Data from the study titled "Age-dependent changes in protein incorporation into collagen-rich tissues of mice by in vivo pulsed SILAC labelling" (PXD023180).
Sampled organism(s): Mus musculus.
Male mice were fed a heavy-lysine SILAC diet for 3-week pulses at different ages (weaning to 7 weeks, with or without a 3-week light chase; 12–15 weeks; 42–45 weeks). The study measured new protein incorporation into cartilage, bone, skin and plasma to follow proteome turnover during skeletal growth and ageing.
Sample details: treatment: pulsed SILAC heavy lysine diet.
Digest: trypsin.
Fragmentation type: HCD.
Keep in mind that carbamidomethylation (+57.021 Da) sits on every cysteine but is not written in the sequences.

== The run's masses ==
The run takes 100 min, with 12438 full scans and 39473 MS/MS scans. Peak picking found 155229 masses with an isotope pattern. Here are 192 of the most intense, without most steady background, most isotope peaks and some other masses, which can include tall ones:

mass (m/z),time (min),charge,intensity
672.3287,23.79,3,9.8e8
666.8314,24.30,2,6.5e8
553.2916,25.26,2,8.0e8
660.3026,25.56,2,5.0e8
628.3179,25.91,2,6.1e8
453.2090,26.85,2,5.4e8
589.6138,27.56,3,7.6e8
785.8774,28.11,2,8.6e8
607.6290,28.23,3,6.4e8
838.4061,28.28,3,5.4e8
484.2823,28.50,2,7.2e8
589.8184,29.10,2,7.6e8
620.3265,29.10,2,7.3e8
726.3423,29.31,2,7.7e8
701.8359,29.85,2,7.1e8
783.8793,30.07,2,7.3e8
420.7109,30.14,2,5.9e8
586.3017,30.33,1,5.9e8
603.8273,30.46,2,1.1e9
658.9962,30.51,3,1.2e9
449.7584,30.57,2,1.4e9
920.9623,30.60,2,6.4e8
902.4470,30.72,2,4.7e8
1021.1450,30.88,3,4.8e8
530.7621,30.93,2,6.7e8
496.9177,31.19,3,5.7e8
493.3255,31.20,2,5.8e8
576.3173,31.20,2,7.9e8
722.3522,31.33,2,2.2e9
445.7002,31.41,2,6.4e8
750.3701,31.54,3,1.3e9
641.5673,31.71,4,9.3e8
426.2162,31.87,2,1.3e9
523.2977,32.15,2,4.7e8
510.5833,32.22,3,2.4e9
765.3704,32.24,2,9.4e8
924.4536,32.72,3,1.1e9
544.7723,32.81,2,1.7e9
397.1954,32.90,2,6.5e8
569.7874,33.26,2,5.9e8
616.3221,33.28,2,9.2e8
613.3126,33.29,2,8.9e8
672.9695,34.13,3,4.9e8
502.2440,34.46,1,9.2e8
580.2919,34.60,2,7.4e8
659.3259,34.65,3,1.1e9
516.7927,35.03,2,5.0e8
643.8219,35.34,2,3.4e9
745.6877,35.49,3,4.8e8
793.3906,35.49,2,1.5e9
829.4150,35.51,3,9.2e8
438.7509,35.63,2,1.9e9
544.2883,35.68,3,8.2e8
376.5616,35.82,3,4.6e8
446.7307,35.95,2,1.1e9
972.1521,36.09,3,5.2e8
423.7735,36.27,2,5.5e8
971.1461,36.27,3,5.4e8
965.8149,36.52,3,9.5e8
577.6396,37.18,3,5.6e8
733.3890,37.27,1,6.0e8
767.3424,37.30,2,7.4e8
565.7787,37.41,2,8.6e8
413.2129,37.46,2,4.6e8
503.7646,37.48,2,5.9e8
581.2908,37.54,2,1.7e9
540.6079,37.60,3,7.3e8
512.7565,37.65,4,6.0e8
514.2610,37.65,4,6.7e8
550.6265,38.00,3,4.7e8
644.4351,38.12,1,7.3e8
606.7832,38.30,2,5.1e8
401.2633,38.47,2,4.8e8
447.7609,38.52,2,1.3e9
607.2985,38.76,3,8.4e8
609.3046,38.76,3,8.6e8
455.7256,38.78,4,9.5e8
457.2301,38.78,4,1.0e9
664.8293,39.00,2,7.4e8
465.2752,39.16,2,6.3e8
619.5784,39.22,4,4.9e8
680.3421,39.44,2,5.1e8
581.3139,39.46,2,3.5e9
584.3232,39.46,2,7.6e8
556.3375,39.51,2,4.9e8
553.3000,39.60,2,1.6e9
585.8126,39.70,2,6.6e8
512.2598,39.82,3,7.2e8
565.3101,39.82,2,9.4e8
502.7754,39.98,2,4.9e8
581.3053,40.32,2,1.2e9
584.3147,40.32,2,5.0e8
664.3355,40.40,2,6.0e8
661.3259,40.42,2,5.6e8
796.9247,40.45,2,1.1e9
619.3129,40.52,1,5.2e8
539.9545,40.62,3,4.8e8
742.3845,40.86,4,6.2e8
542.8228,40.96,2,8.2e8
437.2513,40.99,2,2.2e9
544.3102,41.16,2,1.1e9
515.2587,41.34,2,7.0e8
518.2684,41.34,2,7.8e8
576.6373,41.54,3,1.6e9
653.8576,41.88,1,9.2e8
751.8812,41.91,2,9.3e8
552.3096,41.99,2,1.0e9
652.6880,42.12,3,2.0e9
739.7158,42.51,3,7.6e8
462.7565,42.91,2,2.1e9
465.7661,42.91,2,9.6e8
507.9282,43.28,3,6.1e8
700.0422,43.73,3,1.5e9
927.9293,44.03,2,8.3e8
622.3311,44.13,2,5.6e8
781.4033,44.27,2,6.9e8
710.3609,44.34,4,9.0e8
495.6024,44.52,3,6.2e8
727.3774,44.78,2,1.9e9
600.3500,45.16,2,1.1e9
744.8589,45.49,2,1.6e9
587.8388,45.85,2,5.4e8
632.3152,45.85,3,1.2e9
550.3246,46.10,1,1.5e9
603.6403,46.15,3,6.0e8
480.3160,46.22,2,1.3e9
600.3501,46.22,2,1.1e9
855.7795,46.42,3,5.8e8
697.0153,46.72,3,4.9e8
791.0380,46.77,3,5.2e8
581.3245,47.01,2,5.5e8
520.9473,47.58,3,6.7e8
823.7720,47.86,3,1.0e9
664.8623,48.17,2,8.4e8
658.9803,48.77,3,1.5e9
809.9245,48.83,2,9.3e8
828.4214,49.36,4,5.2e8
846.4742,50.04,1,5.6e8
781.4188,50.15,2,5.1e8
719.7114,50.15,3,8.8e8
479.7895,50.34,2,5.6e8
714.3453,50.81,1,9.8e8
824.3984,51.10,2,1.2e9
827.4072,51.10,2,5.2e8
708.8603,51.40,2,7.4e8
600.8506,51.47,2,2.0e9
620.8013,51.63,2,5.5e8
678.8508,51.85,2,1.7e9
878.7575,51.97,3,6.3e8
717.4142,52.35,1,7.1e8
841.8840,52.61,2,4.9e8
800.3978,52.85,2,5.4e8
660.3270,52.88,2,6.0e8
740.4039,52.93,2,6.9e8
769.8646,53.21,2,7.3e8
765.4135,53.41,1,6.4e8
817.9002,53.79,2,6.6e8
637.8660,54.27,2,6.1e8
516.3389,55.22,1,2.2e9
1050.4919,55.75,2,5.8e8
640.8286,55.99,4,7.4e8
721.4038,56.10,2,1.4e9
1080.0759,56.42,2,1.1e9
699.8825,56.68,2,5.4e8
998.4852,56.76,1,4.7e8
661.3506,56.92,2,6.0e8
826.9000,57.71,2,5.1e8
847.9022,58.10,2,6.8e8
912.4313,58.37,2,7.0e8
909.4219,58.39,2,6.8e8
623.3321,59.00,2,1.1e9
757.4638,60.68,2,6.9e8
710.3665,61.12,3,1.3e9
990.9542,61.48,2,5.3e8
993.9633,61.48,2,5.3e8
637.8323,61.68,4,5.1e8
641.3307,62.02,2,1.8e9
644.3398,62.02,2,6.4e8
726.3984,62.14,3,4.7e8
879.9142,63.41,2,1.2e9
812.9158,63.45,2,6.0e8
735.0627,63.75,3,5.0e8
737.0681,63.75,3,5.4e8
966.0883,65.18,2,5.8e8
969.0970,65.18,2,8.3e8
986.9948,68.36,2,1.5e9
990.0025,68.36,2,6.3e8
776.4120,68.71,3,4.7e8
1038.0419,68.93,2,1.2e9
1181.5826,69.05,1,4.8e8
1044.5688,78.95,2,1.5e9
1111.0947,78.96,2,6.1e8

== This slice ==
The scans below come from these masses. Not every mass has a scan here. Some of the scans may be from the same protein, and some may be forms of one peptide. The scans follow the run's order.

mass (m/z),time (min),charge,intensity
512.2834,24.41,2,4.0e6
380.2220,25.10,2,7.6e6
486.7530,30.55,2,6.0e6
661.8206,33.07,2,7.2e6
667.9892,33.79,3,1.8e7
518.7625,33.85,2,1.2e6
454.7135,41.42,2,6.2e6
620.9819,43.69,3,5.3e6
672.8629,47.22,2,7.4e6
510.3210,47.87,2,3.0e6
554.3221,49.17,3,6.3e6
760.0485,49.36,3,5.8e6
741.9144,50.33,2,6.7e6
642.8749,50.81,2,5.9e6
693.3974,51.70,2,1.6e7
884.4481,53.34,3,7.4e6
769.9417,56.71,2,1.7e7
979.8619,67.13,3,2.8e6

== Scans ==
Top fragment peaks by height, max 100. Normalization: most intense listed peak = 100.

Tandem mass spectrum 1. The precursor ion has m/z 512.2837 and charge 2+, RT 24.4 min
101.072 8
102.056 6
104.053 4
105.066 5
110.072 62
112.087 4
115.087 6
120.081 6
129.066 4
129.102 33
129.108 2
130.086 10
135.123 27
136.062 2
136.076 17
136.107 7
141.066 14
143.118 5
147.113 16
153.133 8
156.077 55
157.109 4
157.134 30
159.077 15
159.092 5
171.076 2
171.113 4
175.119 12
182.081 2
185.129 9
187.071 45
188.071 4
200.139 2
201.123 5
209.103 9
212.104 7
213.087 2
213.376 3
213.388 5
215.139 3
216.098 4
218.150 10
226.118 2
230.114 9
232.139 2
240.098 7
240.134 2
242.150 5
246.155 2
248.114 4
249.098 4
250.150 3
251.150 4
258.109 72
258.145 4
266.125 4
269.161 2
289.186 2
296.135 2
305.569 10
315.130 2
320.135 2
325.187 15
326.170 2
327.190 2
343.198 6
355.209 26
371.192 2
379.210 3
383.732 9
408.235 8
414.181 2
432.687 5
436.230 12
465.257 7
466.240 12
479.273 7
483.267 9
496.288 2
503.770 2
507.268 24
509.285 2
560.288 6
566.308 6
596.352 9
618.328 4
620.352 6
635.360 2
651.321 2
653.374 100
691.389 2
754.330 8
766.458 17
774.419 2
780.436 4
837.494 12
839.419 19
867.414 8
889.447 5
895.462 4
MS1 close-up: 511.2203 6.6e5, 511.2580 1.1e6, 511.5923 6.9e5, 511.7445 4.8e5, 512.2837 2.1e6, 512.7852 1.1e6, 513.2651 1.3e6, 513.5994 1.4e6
Likeliest peptide: ADAIGIQHAK
ID confidence: 0.99
Assignments: 147.113 y1, 218.150 y2, 355.209 y3, 483.267 y4, 596.352 y5, 653.374 y6, 327.190 y6++, 766.458 y7, 383.732 y7++, 837.494 y8, 187.071 b2, 258.109 b3, 371.192 b4, 129.102 y1-H2O, 130.086 y1-NH3, 200.139 y2-H2O, 201.123 y2-NH3, 465.257 y4-H2O, 466.240 y4-NH3, 240.098 b3-H2O, 159.077 a2, 230.114 a3, 343.198 a4, 503.770 precursor-NH3++, 143.118 int(IG-CO), 157.134 int(AI-CO), 171.113 int(IG), 185.129 int(AI), 209.103 int(HA), 242.150 int(IQ), 266.125 int(QH), 379.210 int(IQH), 436.230 int(GIQH), 101.072 immonium Q, 110.072 immonium H

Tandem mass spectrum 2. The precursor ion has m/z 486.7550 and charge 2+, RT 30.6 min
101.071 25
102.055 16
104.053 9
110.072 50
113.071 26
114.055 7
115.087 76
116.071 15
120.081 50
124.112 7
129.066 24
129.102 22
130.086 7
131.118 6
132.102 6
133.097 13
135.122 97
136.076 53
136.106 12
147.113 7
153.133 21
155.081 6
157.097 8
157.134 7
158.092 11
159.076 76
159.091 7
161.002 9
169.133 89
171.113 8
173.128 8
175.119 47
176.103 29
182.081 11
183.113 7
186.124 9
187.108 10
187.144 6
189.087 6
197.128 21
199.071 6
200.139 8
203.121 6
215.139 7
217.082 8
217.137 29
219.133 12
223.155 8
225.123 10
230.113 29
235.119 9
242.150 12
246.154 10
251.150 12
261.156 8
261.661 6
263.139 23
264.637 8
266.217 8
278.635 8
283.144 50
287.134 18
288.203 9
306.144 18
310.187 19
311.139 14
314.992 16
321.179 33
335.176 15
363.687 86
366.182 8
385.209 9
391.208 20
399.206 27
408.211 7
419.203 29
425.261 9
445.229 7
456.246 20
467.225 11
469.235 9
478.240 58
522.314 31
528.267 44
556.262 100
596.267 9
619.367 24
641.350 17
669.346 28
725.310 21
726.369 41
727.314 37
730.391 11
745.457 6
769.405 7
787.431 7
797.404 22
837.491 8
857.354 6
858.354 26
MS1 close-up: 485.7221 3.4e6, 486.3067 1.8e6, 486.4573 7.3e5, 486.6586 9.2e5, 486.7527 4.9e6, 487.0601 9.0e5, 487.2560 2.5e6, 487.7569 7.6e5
Likeliest peptide: TNALQISEP
ID confidence: 0.30
Assignments: 116.071 y1, 445.229 y4, 287.134 b3, 528.267 b5, 641.350 b6, 556.262 y5-NH3, 669.346 y6-NH3, 199.071 b2-NH3, 478.240 precursor-NH3++, 101.071 immonium Q, 102.055 immonium E

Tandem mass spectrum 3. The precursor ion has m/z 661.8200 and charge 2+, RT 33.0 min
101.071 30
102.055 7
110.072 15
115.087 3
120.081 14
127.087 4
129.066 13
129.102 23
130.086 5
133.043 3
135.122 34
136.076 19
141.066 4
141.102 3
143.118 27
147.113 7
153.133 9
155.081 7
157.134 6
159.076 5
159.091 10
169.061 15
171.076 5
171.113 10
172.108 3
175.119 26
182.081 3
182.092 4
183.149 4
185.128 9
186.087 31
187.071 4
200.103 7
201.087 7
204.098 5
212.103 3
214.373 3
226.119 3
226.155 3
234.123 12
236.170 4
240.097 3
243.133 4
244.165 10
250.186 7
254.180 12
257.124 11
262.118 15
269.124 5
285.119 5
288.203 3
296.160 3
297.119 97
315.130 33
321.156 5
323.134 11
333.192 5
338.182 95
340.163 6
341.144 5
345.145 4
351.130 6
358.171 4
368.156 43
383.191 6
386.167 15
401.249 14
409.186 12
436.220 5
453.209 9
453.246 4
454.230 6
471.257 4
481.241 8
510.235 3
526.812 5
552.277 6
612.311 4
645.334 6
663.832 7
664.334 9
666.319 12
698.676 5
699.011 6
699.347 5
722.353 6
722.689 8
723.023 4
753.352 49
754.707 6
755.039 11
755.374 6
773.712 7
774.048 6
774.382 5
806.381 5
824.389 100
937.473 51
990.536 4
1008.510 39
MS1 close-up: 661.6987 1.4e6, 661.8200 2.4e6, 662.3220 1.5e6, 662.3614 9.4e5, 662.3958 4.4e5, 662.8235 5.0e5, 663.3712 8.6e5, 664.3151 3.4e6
Likeliest peptide: EGQALASNVDYR
ID confidence: 0.99
Assignments: 175.119 y1, 338.182 y2, 453.209 y3, 552.277 y4, 666.319 y5, 753.352 y6, 824.389 y7, 937.473 y8, 1008.510 y9, 187.071 b2, 315.130 b3, 386.167 b4, 321.156 y2-NH3, 806.381 y7-H2O, 169.061 b2-H2O, 297.119 b3-H2O, 368.156 b4-H2O, 481.241 b5-H2O, 102.055 a1, 159.076 a2, 358.171 a4, 157.134 int(AL-CO), 172.108 int(QA-CO), 185.128 int(AL), 186.087 int(GQ), 200.103 int(QA), 257.124 int(GQA), 101.071 immonium Q, 136.076 immonium Y

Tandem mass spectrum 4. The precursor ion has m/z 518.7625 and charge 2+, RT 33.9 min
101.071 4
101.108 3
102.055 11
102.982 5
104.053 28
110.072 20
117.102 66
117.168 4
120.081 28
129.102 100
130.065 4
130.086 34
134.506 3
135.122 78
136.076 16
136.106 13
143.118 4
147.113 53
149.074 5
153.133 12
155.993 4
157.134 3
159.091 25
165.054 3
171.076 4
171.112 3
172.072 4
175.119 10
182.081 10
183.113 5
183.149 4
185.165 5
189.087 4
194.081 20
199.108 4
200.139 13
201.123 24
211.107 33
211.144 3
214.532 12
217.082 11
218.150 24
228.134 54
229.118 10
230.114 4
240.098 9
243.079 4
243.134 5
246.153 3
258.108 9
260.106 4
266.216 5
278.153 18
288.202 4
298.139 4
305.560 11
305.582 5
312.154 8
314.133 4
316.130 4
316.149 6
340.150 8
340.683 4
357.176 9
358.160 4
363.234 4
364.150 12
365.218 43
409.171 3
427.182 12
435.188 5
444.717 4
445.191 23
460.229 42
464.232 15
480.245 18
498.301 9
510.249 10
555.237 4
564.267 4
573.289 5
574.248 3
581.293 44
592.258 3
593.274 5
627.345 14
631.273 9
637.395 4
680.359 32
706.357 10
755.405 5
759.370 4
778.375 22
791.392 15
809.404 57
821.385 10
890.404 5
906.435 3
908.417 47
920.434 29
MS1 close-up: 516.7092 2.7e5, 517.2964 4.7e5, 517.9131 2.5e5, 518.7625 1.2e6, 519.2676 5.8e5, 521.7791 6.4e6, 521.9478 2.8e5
Likeliest peptide: KSDLEWMK
ID confidence: 0.99
Assignments: 147.113 y1, 278.153 y2, 464.232 y3, 593.274 y4, 706.357 y5, 821.385 y6, 908.417 y7, 573.289 b5, 759.370 b6, 890.404 b7, 129.102 y1-H2O, 130.086 y1-NH3, 199.108 b2-NH3, 314.133 b3-NH3, 101.108 a1, 510.249 precursor-NH3++, 102.055 immonium E, 104.053 immonium M, 159.091 immonium W

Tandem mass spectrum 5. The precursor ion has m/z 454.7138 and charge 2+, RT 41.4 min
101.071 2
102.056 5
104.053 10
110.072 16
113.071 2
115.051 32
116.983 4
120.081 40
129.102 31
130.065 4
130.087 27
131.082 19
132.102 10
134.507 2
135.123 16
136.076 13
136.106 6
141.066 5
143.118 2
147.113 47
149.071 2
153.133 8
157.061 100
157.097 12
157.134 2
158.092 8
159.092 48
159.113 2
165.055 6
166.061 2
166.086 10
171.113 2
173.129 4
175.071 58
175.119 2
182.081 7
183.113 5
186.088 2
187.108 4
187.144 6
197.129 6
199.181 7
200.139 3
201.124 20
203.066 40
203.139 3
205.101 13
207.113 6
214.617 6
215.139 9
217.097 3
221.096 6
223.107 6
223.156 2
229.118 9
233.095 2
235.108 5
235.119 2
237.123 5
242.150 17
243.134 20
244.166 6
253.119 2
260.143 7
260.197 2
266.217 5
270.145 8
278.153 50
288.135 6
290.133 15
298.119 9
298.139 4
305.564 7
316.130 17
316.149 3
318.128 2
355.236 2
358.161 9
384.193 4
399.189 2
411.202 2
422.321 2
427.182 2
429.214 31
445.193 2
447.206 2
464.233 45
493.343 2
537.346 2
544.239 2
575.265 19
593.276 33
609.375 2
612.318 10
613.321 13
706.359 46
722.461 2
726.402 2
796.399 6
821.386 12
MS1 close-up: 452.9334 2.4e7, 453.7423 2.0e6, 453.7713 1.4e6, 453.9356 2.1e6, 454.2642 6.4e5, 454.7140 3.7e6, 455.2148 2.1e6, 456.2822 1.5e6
Relative to scan 4, the neutral mass is about 128.10 Da lighter. The peaks in common include scan 4's y1, y2, y3, y4, y5 and y6. Moved by the same mass: that scan's b5 to 445.193 (b4 here).
Likeliest peptide: SDLEWMK
ID confidence: 0.99
Assignments: 147.113 y1, 278.153 y2, 464.233 y3, 593.276 y4, 706.359 y5, 821.386 y6, 203.066 b2, 316.149 b3, 445.193 b4, 129.102 y1-H2O, 130.087 y1-NH3, 260.143 y2-H2O, 447.206 y3-NH3, 575.265 y4-H2O, 288.135 y4-H2O++, 298.139 b3-H2O, 427.182 b4-H2O, 175.071 a2, 358.161 int(DLE), 411.202 int(LEW-H2O), 429.214 int(LEW), 544.239 int(DLEW), 102.056 immonium E, 104.053 immonium M, 159.092 immonium W

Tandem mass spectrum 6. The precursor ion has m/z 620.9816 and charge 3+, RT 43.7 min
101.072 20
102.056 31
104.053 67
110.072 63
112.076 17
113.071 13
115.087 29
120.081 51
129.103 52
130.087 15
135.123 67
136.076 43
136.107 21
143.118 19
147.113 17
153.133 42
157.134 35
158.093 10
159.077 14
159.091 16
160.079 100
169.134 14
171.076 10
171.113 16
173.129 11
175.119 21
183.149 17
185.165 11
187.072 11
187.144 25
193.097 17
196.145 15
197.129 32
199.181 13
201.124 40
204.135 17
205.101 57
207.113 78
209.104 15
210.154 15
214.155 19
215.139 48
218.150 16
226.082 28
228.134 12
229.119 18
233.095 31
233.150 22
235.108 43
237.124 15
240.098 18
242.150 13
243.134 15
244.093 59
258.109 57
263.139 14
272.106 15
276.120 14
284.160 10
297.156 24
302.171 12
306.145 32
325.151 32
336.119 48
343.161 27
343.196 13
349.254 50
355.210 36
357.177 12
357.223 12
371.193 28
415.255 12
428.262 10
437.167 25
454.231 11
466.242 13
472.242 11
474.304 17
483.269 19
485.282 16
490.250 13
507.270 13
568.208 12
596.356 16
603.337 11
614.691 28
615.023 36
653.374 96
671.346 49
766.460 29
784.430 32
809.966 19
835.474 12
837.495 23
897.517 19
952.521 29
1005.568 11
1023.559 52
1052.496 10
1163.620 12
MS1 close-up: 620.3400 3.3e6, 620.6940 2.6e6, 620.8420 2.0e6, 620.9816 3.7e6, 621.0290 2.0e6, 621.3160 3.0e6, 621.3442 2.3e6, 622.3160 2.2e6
Likeliest peptide: MTGYDIRADAIGIQHAK isolated at M+1
ID confidence: 0.90
Assignments: 147.113 y1, 218.150 y2, 355.210 y3, 483.269 y4, 596.356 y5, 653.374 y6, 766.460 y7, 837.495 y8, 952.521 y9, 1023.559 y10, 233.095 b2, 568.208 b5, 129.103 y1-H2O, 130.087 y1-NH3, 201.124 y2-NH3, 466.242 y4-NH3, 272.106 b3-H2O, 205.101 a2, 242.150 int(AIG), 258.109 int(ADA), 336.119 int(GYD), 357.177 int(DAIG), 371.193 int(ADAI), 437.167 int(TGYD), 101.072 immonium Q, 104.053 immonium M, 110.072 immonium H, 136.076 immonium Y

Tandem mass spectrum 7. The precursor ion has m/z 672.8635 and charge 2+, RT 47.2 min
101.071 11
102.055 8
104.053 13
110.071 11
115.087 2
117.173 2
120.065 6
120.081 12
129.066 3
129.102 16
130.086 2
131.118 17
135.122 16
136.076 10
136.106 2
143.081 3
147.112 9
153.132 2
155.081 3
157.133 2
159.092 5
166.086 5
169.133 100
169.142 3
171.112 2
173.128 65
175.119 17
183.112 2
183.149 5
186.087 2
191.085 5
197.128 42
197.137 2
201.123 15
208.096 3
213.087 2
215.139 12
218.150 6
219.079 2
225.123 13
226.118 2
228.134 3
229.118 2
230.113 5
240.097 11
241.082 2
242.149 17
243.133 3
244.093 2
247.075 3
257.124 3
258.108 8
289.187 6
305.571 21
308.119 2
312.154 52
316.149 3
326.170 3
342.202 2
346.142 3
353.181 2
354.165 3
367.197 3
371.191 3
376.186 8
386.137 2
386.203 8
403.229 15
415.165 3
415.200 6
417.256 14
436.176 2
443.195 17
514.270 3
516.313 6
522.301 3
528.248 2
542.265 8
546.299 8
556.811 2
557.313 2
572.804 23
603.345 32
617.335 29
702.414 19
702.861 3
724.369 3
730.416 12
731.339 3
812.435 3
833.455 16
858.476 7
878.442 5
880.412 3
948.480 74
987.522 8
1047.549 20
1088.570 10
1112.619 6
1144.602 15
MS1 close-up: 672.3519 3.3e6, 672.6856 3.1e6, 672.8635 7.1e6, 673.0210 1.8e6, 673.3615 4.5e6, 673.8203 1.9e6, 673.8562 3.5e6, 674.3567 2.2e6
Likeliest peptide: SIPVDMVSINAAK
ID confidence: 0.99
Assignments: 147.112 y1, 218.150 y2, 289.187 y3, 403.229 y4, 516.313 y5, 603.345 y6, 702.414 y7, 833.455 y8, 948.480 y9, 1047.549 y10, 1144.602 y11, 572.804 y11++, 201.123 b2, 129.102 y1-H2O, 130.086 y1-NH3, 386.203 y4-NH3, 183.112 b2-H2O, 724.369 b7-H2O, 173.128 a2, 257.124 int(NAA), 312.154 int(PVD), 346.142 int(VDM), 443.195 int(PVDM), 542.265 int(PVDMV), 104.053 immonium M

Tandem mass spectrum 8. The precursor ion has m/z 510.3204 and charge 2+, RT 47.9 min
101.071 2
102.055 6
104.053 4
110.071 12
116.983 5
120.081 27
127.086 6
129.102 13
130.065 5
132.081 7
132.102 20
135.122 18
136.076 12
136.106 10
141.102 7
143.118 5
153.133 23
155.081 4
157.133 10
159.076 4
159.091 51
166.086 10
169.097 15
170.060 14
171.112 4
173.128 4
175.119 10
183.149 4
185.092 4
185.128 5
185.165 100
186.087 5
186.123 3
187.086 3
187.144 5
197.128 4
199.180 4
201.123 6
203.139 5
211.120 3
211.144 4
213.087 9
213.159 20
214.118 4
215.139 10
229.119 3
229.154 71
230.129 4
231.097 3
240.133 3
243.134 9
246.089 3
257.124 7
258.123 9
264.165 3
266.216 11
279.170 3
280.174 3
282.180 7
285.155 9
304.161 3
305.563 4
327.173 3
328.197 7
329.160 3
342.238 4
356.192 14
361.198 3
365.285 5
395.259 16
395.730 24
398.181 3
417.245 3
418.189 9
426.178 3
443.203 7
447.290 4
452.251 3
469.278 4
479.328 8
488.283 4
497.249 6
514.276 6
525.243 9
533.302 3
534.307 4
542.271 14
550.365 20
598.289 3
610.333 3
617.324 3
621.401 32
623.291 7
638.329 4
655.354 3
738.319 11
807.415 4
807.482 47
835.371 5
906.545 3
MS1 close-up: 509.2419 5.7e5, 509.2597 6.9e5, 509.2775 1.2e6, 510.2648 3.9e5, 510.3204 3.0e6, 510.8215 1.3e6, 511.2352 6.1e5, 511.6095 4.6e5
Likeliest peptide: LVWAANVLK[Label:13C(6)]
ID confidence: 0.99
Assignments: 153.133 y1, 266.216 y2, 365.285 y3, 479.328 y4, 550.365 y5, 621.401 y6, 807.482 y7, 906.545 y8, 213.159 b2, 655.354 b6, 135.122 y1-H2O, 136.106 y1-NH3, 395.730 y7-NH3++, 638.329 b6-NH3, 185.165 a2, 257.124 int(AAN), 285.155 int(ANV), 329.160 int(WAA), 356.192 int(AANV), 443.203 int(WAAN), 159.091 immonium W

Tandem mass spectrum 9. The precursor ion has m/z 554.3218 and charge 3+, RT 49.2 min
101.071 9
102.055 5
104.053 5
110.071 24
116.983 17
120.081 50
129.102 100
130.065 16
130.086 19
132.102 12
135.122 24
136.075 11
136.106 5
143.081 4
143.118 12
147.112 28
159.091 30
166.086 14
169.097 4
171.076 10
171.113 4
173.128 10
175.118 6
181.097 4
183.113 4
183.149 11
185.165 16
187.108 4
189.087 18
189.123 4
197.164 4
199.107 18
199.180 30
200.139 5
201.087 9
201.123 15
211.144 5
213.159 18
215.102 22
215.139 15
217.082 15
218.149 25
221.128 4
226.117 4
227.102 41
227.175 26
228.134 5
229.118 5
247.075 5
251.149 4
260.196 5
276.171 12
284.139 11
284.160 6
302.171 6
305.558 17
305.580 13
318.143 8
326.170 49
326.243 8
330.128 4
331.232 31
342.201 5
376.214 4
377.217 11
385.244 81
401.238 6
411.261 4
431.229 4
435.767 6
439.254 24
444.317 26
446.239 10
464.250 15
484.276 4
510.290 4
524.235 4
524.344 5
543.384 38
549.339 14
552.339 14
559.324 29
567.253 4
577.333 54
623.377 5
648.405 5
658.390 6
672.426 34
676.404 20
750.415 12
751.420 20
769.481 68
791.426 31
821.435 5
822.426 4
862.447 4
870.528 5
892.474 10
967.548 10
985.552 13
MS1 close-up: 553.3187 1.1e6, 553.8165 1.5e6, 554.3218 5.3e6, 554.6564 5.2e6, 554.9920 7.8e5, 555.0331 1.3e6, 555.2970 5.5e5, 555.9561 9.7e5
Likeliest peptide: KFTSIVDTPEVILAK
ID confidence: 0.99
Assignments: 147.112 y1, 218.149 y2, 331.232 y3, 444.317 y4, 543.384 y5, 672.426 y6, 769.481 y7, 385.244 y7++, 870.528 y8, 435.767 y8++, 985.552 y9, 276.171 b2, 377.217 b3, 464.250 b4, 577.333 b5, 676.404 b6, 791.426 b7, 892.474 b8, 129.102 y1-H2O, 130.086 y1-NH3, 200.139 y2-H2O, 201.123 y2-NH3, 967.548 y9-H2O, 484.276 y9-H2O++, 446.239 b4-H2O, 559.324 b5-H2O, 658.390 b6-H2O, 549.339 a5, 648.405 a6, 171.076 int(TS-H2O), 171.113 int(TP-CO), 181.097 int(TP-H2O), 185.165 int(IV-CO), 187.108 int(VD-CO), 189.087 int(TS), 199.107 int(TP), 199.180 int(IL-CO), 213.159 int(IV), 215.102 int(VD), 217.082 int(DT), 227.102 int(PE), 227.175 int(IL), 229.118 int(EV), 284.160 int(TSI-H2O), 302.171 int(TSI), 326.170 int(PEV), 326.243 int(VIL), 342.201 int(EVI), 401.238 int(TSIV), 439.254 int(PEVI), 552.339 int(PEVIL), 623.377 int(PEVILA), 102.055 immonium E, 120.081 immonium F

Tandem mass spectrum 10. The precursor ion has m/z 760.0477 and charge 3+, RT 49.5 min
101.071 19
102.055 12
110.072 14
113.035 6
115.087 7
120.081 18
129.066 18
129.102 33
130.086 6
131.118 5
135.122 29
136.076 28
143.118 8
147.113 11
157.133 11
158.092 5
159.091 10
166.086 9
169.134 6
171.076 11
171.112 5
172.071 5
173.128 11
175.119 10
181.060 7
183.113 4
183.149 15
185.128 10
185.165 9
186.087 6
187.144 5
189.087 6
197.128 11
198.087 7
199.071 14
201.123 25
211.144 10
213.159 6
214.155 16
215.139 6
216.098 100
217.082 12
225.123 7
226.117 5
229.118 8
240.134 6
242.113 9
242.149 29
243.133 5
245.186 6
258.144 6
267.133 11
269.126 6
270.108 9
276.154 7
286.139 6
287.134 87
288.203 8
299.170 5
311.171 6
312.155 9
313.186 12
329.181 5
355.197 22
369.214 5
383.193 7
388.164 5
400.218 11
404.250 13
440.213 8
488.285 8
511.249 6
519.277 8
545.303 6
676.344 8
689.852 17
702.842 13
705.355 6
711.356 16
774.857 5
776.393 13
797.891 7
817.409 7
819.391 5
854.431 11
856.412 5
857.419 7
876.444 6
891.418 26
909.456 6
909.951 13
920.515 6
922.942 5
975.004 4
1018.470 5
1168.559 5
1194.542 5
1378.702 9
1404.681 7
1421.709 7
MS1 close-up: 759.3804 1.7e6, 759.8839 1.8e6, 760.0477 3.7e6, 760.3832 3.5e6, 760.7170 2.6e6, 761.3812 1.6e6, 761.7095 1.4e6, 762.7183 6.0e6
Likeliest peptide: TNALQISEPLYR[Deamidated]DAWDKEK
ID confidence: 0.90
Assignments: 147.113 y1, 276.154 y2, 404.250 y3, 519.277 y4, 705.355 y5, 776.393 y6, 891.418 y7, 1421.709 y11, 711.356 y11++, 819.391 y13++, 216.098 b2, 287.134 b3, 400.218 b4, 129.102 y1-H2O, 130.086 y1-NH3, 258.144 y2-H2O, 1194.542 y9-NH3, 1404.681 y11-NH3, 702.842 y11-NH3++, 198.087 b2-H2O, 199.071 b2-NH3, 269.126 b3-H2O, 270.108 b3-NH3, 383.193 b4-NH3, 511.249 b5-NH3, 299.170 int(NAL), 311.171 int(QIS-H2O), 313.186 int(ALQ), 329.181 int(QIS), 101.071 immonium Q, 102.055 immonium E, 136.076 immonium Y, 159.091 immonium W

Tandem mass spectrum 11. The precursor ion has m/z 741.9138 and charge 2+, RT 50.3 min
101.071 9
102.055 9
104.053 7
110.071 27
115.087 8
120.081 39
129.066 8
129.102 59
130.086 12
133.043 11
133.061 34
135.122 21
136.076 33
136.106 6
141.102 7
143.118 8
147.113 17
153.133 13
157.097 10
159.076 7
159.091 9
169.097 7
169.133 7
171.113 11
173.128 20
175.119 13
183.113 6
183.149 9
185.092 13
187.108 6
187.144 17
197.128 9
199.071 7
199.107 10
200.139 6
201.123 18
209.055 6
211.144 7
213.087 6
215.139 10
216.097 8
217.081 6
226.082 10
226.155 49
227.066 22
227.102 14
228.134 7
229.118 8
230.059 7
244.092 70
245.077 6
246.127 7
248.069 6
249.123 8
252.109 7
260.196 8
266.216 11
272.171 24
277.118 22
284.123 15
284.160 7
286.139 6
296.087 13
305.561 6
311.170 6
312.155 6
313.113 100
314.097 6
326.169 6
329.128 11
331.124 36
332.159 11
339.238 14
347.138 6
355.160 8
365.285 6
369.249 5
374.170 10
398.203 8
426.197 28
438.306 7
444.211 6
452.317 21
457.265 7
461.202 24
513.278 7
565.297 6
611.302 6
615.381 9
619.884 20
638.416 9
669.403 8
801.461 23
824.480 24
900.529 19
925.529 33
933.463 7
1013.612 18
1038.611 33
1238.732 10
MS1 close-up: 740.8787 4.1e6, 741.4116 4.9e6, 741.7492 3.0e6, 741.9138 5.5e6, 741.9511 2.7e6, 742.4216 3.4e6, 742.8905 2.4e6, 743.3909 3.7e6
Likeliest peptide: EDPKLVWAANVLK
ID confidence: 0.90
Assignments: 147.113 y1, 260.196 y2, 615.381 y6, 801.461 y7, 900.529 y8, 1013.612 y9, 619.884 y11++, 245.077 b2, 129.102 y1-H2O, 130.086 y1-NH3, 227.066 b2-H2O, 565.297 b5-H2O, 102.055 a1, 217.081 a2, 159.091 immonium W

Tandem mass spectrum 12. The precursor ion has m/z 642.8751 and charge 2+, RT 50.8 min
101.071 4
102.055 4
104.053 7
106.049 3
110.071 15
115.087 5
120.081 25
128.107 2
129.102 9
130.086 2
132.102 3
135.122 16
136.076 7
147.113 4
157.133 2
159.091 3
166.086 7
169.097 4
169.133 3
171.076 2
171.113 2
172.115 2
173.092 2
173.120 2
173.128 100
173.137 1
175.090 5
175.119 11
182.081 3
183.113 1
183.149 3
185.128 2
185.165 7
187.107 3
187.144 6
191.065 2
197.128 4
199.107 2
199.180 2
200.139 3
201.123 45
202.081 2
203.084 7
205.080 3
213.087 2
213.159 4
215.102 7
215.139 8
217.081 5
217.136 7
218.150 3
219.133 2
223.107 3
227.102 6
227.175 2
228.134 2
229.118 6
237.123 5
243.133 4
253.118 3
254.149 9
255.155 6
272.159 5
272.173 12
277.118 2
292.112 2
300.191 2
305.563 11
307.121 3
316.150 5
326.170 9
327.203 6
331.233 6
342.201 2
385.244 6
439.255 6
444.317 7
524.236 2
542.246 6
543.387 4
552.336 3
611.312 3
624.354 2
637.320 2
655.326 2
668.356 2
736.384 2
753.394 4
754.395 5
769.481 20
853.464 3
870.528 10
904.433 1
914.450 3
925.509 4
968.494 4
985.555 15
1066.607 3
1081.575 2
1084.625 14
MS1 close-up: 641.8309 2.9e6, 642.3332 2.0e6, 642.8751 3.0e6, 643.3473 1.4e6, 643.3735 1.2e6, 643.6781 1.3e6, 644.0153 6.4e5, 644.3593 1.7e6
Relative to scan 9, the neutral mass is about 376.21 Da lighter. Shared peaks include scan 9's y2, y3, y4, y5, y7, y7++, y8 and y9. Shifted by that mass: that scan's b5 to 201.123 (b2 here), b6 to 300.191 (b3 here).
Likeliest peptide: SIVDTPEVILAK
ID confidence: 0.99
Assignments: 147.113 y1, 218.150 y2, 331.233 y3, 444.317 y4, 543.387 y5, 769.481 y7, 385.244 y7++, 870.528 y8, 985.555 y9, 1084.625 y10, 201.123 b2, 300.191 b3, 129.102 y1-H2O, 130.086 y1-NH3, 200.139 y2-H2O, 1066.607 y10-H2O, 183.113 b2-H2O, 173.128 a2, 316.150 int(VDT), 326.170 int(PEV), 342.201 int(EVI), 439.255 int(PEVI), 552.336 int(PEVIL), 102.055 immonium E

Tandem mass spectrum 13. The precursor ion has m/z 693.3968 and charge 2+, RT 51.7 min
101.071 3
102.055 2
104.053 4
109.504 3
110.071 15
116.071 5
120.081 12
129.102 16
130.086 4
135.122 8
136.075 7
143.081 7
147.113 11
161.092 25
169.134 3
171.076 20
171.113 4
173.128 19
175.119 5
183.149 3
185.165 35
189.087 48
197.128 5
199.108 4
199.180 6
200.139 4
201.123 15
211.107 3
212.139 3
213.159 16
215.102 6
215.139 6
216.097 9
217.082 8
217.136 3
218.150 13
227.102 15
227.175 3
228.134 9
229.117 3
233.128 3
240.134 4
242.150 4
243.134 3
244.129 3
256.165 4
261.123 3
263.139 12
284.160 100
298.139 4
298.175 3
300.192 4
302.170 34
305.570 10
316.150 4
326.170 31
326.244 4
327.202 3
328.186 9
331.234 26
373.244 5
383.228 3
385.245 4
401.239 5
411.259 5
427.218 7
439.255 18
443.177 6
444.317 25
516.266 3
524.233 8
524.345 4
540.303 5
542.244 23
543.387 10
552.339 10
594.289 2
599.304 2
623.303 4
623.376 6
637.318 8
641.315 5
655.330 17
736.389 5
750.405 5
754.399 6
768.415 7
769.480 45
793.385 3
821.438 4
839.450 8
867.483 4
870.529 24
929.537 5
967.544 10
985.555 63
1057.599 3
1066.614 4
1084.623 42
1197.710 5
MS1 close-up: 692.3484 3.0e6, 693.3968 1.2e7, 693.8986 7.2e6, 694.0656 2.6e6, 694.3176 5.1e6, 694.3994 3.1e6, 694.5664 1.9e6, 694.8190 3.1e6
Relative to scan 12, this peptide measures about 101.04 Da heavier. Shared peaks include that scan's y3, y4, y5, y7, y7++, y8, y9 and y10. Moved by the same mass: that scan's b2 to 302.170 (b3 here), b3 to 401.239 (b4 here).
Likeliest peptide: TSIVDTPEVILAK
ID confidence: 0.99
Assignments: 147.113 y1, 218.150 y2, 331.234 y3, 444.317 y4, 543.387 y5, 769.480 y7, 385.245 y7++, 870.529 y8, 985.555 y9, 1084.623 y10, 1197.710 y11, 189.087 b2, 302.170 b3, 401.239 b4, 516.266 b5, 129.102 y1-H2O, 130.086 y1-NH3, 200.139 y2-H2O, 201.123 y2-NH3, 967.544 y9-H2O, 1066.614 y10-H2O, 171.076 b2-H2O, 284.160 b3-H2O, 383.228 b4-H2O, 599.304 b6-H2O, 161.092 a2, 373.244 a4, 171.113 int(TP-CO), 185.165 int(IV-CO), 199.108 int(TP), 199.180 int(IL-CO), 211.107 int(EV-H2O), 213.159 int(IV), 215.102 int(VD), 217.082 int(DT), 227.102 int(PE), 227.175 int(IL), 229.117 int(EV), 298.139 int(VDT-H2O), 300.192 int(SIV), 316.150 int(VDT), 326.170 int(PEV), 326.244 int(VIL), 328.186 int(IVD), 427.218 int(TPEV), 439.255 int(PEVI), 443.177 int(DTPE), 552.339 int(PEVIL), 623.376 int(PEVILA), 102.055 immonium E

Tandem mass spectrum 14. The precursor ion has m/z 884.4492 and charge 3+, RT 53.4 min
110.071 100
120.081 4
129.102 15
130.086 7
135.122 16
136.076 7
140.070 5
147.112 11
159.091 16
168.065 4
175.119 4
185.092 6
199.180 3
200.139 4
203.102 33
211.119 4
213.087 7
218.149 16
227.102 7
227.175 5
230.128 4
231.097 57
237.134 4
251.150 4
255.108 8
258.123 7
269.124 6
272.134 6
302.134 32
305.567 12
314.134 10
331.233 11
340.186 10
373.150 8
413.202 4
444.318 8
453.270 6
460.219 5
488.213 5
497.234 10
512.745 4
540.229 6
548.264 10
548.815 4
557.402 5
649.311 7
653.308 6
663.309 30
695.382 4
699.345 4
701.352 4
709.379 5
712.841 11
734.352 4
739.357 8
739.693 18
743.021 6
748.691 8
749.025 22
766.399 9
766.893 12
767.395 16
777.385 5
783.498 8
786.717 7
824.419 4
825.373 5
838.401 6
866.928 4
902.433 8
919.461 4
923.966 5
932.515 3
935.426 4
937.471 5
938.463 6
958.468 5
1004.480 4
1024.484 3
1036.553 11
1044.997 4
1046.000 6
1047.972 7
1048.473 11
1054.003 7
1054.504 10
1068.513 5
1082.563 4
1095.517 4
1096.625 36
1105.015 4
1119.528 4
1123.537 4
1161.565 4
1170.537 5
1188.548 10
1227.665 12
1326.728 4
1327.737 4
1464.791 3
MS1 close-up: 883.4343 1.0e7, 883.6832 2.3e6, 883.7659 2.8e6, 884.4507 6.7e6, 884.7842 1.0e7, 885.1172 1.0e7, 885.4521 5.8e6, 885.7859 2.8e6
Likeliest peptide: TEAWDADKASIHVMPDTPEILLAK
ID confidence: 0.99
Assignments: 147.112 y1, 218.149 y2, 331.233 y3, 444.318 y4, 557.402 y5, 783.498 y7, 1096.625 y10, 548.815 y10++, 1227.665 y11, 1326.728 y12, 1082.563 y20++, 231.097 b2, 302.134 b3, 488.213 b4, 1188.548 b11, 663.309 b12++, 712.841 b13++, 1047.972 b19++, 129.102 y1-H2O, 130.086 y1-NH3, 200.139 y2-H2O, 213.087 b2-H2O, 1170.537 b11-H2O, 1095.517 b20-H2O++, 203.102 a2, 460.219 a4, 199.180 int(IL-CO), 227.102 int(PE), 227.175 int(IL), 230.128 int(AW-CO), 237.134 int(HV), 251.150 int(IH), 258.123 int(AW), 314.134 int(PDT), 340.186 int(PEI), 373.150 int(AWD), 453.270 int(PEIL), 540.229 int(PDTPE), 653.308 int(PDTPEI), 110.071 immonium H, 159.091 immonium W, 1048.473 b19++ iso1, 1327.737 y12 iso1

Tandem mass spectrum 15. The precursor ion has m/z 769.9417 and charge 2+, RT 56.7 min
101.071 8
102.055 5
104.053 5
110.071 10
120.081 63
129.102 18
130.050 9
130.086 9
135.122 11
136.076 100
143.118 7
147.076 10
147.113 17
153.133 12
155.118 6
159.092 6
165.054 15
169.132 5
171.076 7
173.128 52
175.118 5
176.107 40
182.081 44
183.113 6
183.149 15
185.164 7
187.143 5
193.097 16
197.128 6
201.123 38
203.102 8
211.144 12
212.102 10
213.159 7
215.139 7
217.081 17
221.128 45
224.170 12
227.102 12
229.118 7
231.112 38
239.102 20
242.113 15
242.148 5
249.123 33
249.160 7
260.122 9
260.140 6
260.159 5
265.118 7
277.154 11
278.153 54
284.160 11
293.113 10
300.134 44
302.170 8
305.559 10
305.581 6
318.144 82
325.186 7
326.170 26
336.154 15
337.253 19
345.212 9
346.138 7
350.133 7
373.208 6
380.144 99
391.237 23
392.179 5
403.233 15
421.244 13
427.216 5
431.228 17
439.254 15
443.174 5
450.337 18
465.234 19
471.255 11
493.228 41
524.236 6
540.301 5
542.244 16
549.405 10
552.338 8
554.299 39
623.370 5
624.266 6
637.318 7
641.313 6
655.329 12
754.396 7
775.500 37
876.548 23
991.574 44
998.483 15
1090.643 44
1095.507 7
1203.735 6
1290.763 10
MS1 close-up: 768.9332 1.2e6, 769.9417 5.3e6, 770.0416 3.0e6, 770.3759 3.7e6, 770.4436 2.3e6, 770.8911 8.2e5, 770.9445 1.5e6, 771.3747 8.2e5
Likeliest peptide: FTSIVDTPEVILAK[Label:13C(6)]
ID confidence: 0.99
Assignments: 153.133 y1, 224.170 y2, 337.253 y3, 450.337 y4, 549.405 y5, 775.500 y7, 876.548 y8, 991.574 y9, 1090.643 y10, 1203.735 y11, 1290.763 y12, 249.123 b2, 336.154 b3, 135.122 y1-H2O, 231.112 b2-H2O, 318.144 b3-H2O, 431.228 b4-H2O, 221.128 a2, 284.160 int(TSI-H2O), 302.170 int(TSI), 326.170 int(PEV), 427.216 int(TPEV), 439.254 int(PEVI), 443.174 int(DTPE), 552.338 int(PEVIL), 102.055 immonium E, 120.081 immonium F

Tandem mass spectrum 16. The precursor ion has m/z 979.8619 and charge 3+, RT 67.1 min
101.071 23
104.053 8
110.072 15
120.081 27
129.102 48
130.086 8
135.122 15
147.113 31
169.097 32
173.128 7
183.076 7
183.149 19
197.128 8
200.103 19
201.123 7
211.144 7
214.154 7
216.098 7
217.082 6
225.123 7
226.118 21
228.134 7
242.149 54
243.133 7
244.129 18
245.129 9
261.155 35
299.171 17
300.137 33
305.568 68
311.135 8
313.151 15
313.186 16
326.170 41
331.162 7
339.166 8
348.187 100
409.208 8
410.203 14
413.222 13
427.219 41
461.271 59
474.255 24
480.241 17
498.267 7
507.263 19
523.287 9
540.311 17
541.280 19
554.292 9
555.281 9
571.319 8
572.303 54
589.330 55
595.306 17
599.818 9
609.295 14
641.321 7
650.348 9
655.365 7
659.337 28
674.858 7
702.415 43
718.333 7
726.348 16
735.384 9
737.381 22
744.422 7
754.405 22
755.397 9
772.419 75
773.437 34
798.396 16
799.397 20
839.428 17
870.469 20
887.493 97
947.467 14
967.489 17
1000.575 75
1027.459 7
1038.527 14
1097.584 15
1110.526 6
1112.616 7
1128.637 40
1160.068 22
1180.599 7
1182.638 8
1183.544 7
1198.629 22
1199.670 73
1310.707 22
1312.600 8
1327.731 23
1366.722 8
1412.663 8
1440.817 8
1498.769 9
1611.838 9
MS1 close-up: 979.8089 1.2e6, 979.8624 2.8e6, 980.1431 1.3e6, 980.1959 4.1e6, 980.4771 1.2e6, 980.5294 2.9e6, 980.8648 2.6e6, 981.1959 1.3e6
Likeliest peptide: DKTNISLPLDTPAMLQAQINALQISNK
ID confidence: 0.99
Assignments: 147.113 y1, 261.155 y2, 348.187 y3, 461.271 y4, 589.330 y5, 702.415 y6, 887.493 y8, 1000.575 y9, 1128.637 y10, 1199.670 y11, 1327.731 y12, 1440.817 y13, 870.469 y16++, 244.129 b2, 572.303 b5, 659.337 b6, 772.419 b7, 1097.584 b10, 1198.629 b11, 599.818 b11++, 1366.722 b13, 129.102 y1-H2O, 130.086 y1-NH3, 331.162 y3-NH3, 571.319 y5-H2O, 1182.638 y11-NH3, 1310.707 y12-NH3, 655.365 y12-H2O++, 226.118 b2-H2O, 554.292 b5-H2O, 555.281 b5-NH3, 641.321 b6-H2O, 754.405 b7-H2O, 755.397 b7-NH3, 674.858 b13-H2O++, 744.422 a7, 169.097 int(PA), 173.128 int(IS-CO), 183.149 int(LP-CO), 200.103 int(QA), 201.123 int(IS), 211.144 int(LP), 214.154 int(LQ-CO), 216.098 int(TN), 217.082 int(DT), 228.134 int(NI), 242.149 int(LQ), 299.171 int(INA), 300.137 int(PAM), 313.186 int(LQA), 326.170 int(PLD), 413.222 int(PAML), 427.219 int(PLDT), 541.280 int(PAMLQ), 595.306 int(PLDTPA), 101.071 immonium Q, 104.053 immonium M

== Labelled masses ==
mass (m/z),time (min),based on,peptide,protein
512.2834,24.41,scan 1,ADAIGIQHAK,Neb
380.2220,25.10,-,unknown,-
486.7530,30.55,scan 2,TNALQISEP (only a guess),"Neb, if the peptide is right"
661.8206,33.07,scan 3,EGQALASNVDYR,Neb
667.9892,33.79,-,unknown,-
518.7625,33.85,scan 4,KSDLEWMK,Neb
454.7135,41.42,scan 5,SDLEWMK,Neb
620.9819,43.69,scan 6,MTGYDIRADAIGIQHAK isolated at M+1,Neb
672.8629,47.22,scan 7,SIPVDMVSINAAK,Neb
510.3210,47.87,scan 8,LVWAANVLK[Label:13C(6)],Neb
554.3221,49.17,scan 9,KFTSIVDTPEVILAK,Neb
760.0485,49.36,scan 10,TNALQISEPLYR[Deamidated]DAWDKEK,Neb
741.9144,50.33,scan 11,EDPKLVWAANVLK,Neb
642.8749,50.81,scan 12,SIVDTPEVILAK,Neb
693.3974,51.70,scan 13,TSIVDTPEVILAK,Neb
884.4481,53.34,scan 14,TEAWDADKASIHVMPDTPEILLAK,Neb
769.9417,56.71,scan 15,FTSIVDTPEVILAK[Label:13C(6)],Neb
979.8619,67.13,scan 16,DKTNISLPLDTPAMLQAQINALQISNK,Neb

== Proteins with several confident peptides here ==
- Scans 1, 3, 4, 5, 6, 7, 8, 9, 10, 11, 12, 13, 14, 15 and 16: 15 peptides of Nebulin (Neb, A0A571BF58). These scans cover residues 3934-3957, 4183-4209, 4352-4359, 4394-4427, 4463-4479, 4509-4521 and 4540-4564 of its 7523 residues. Scan 2 may belong here too.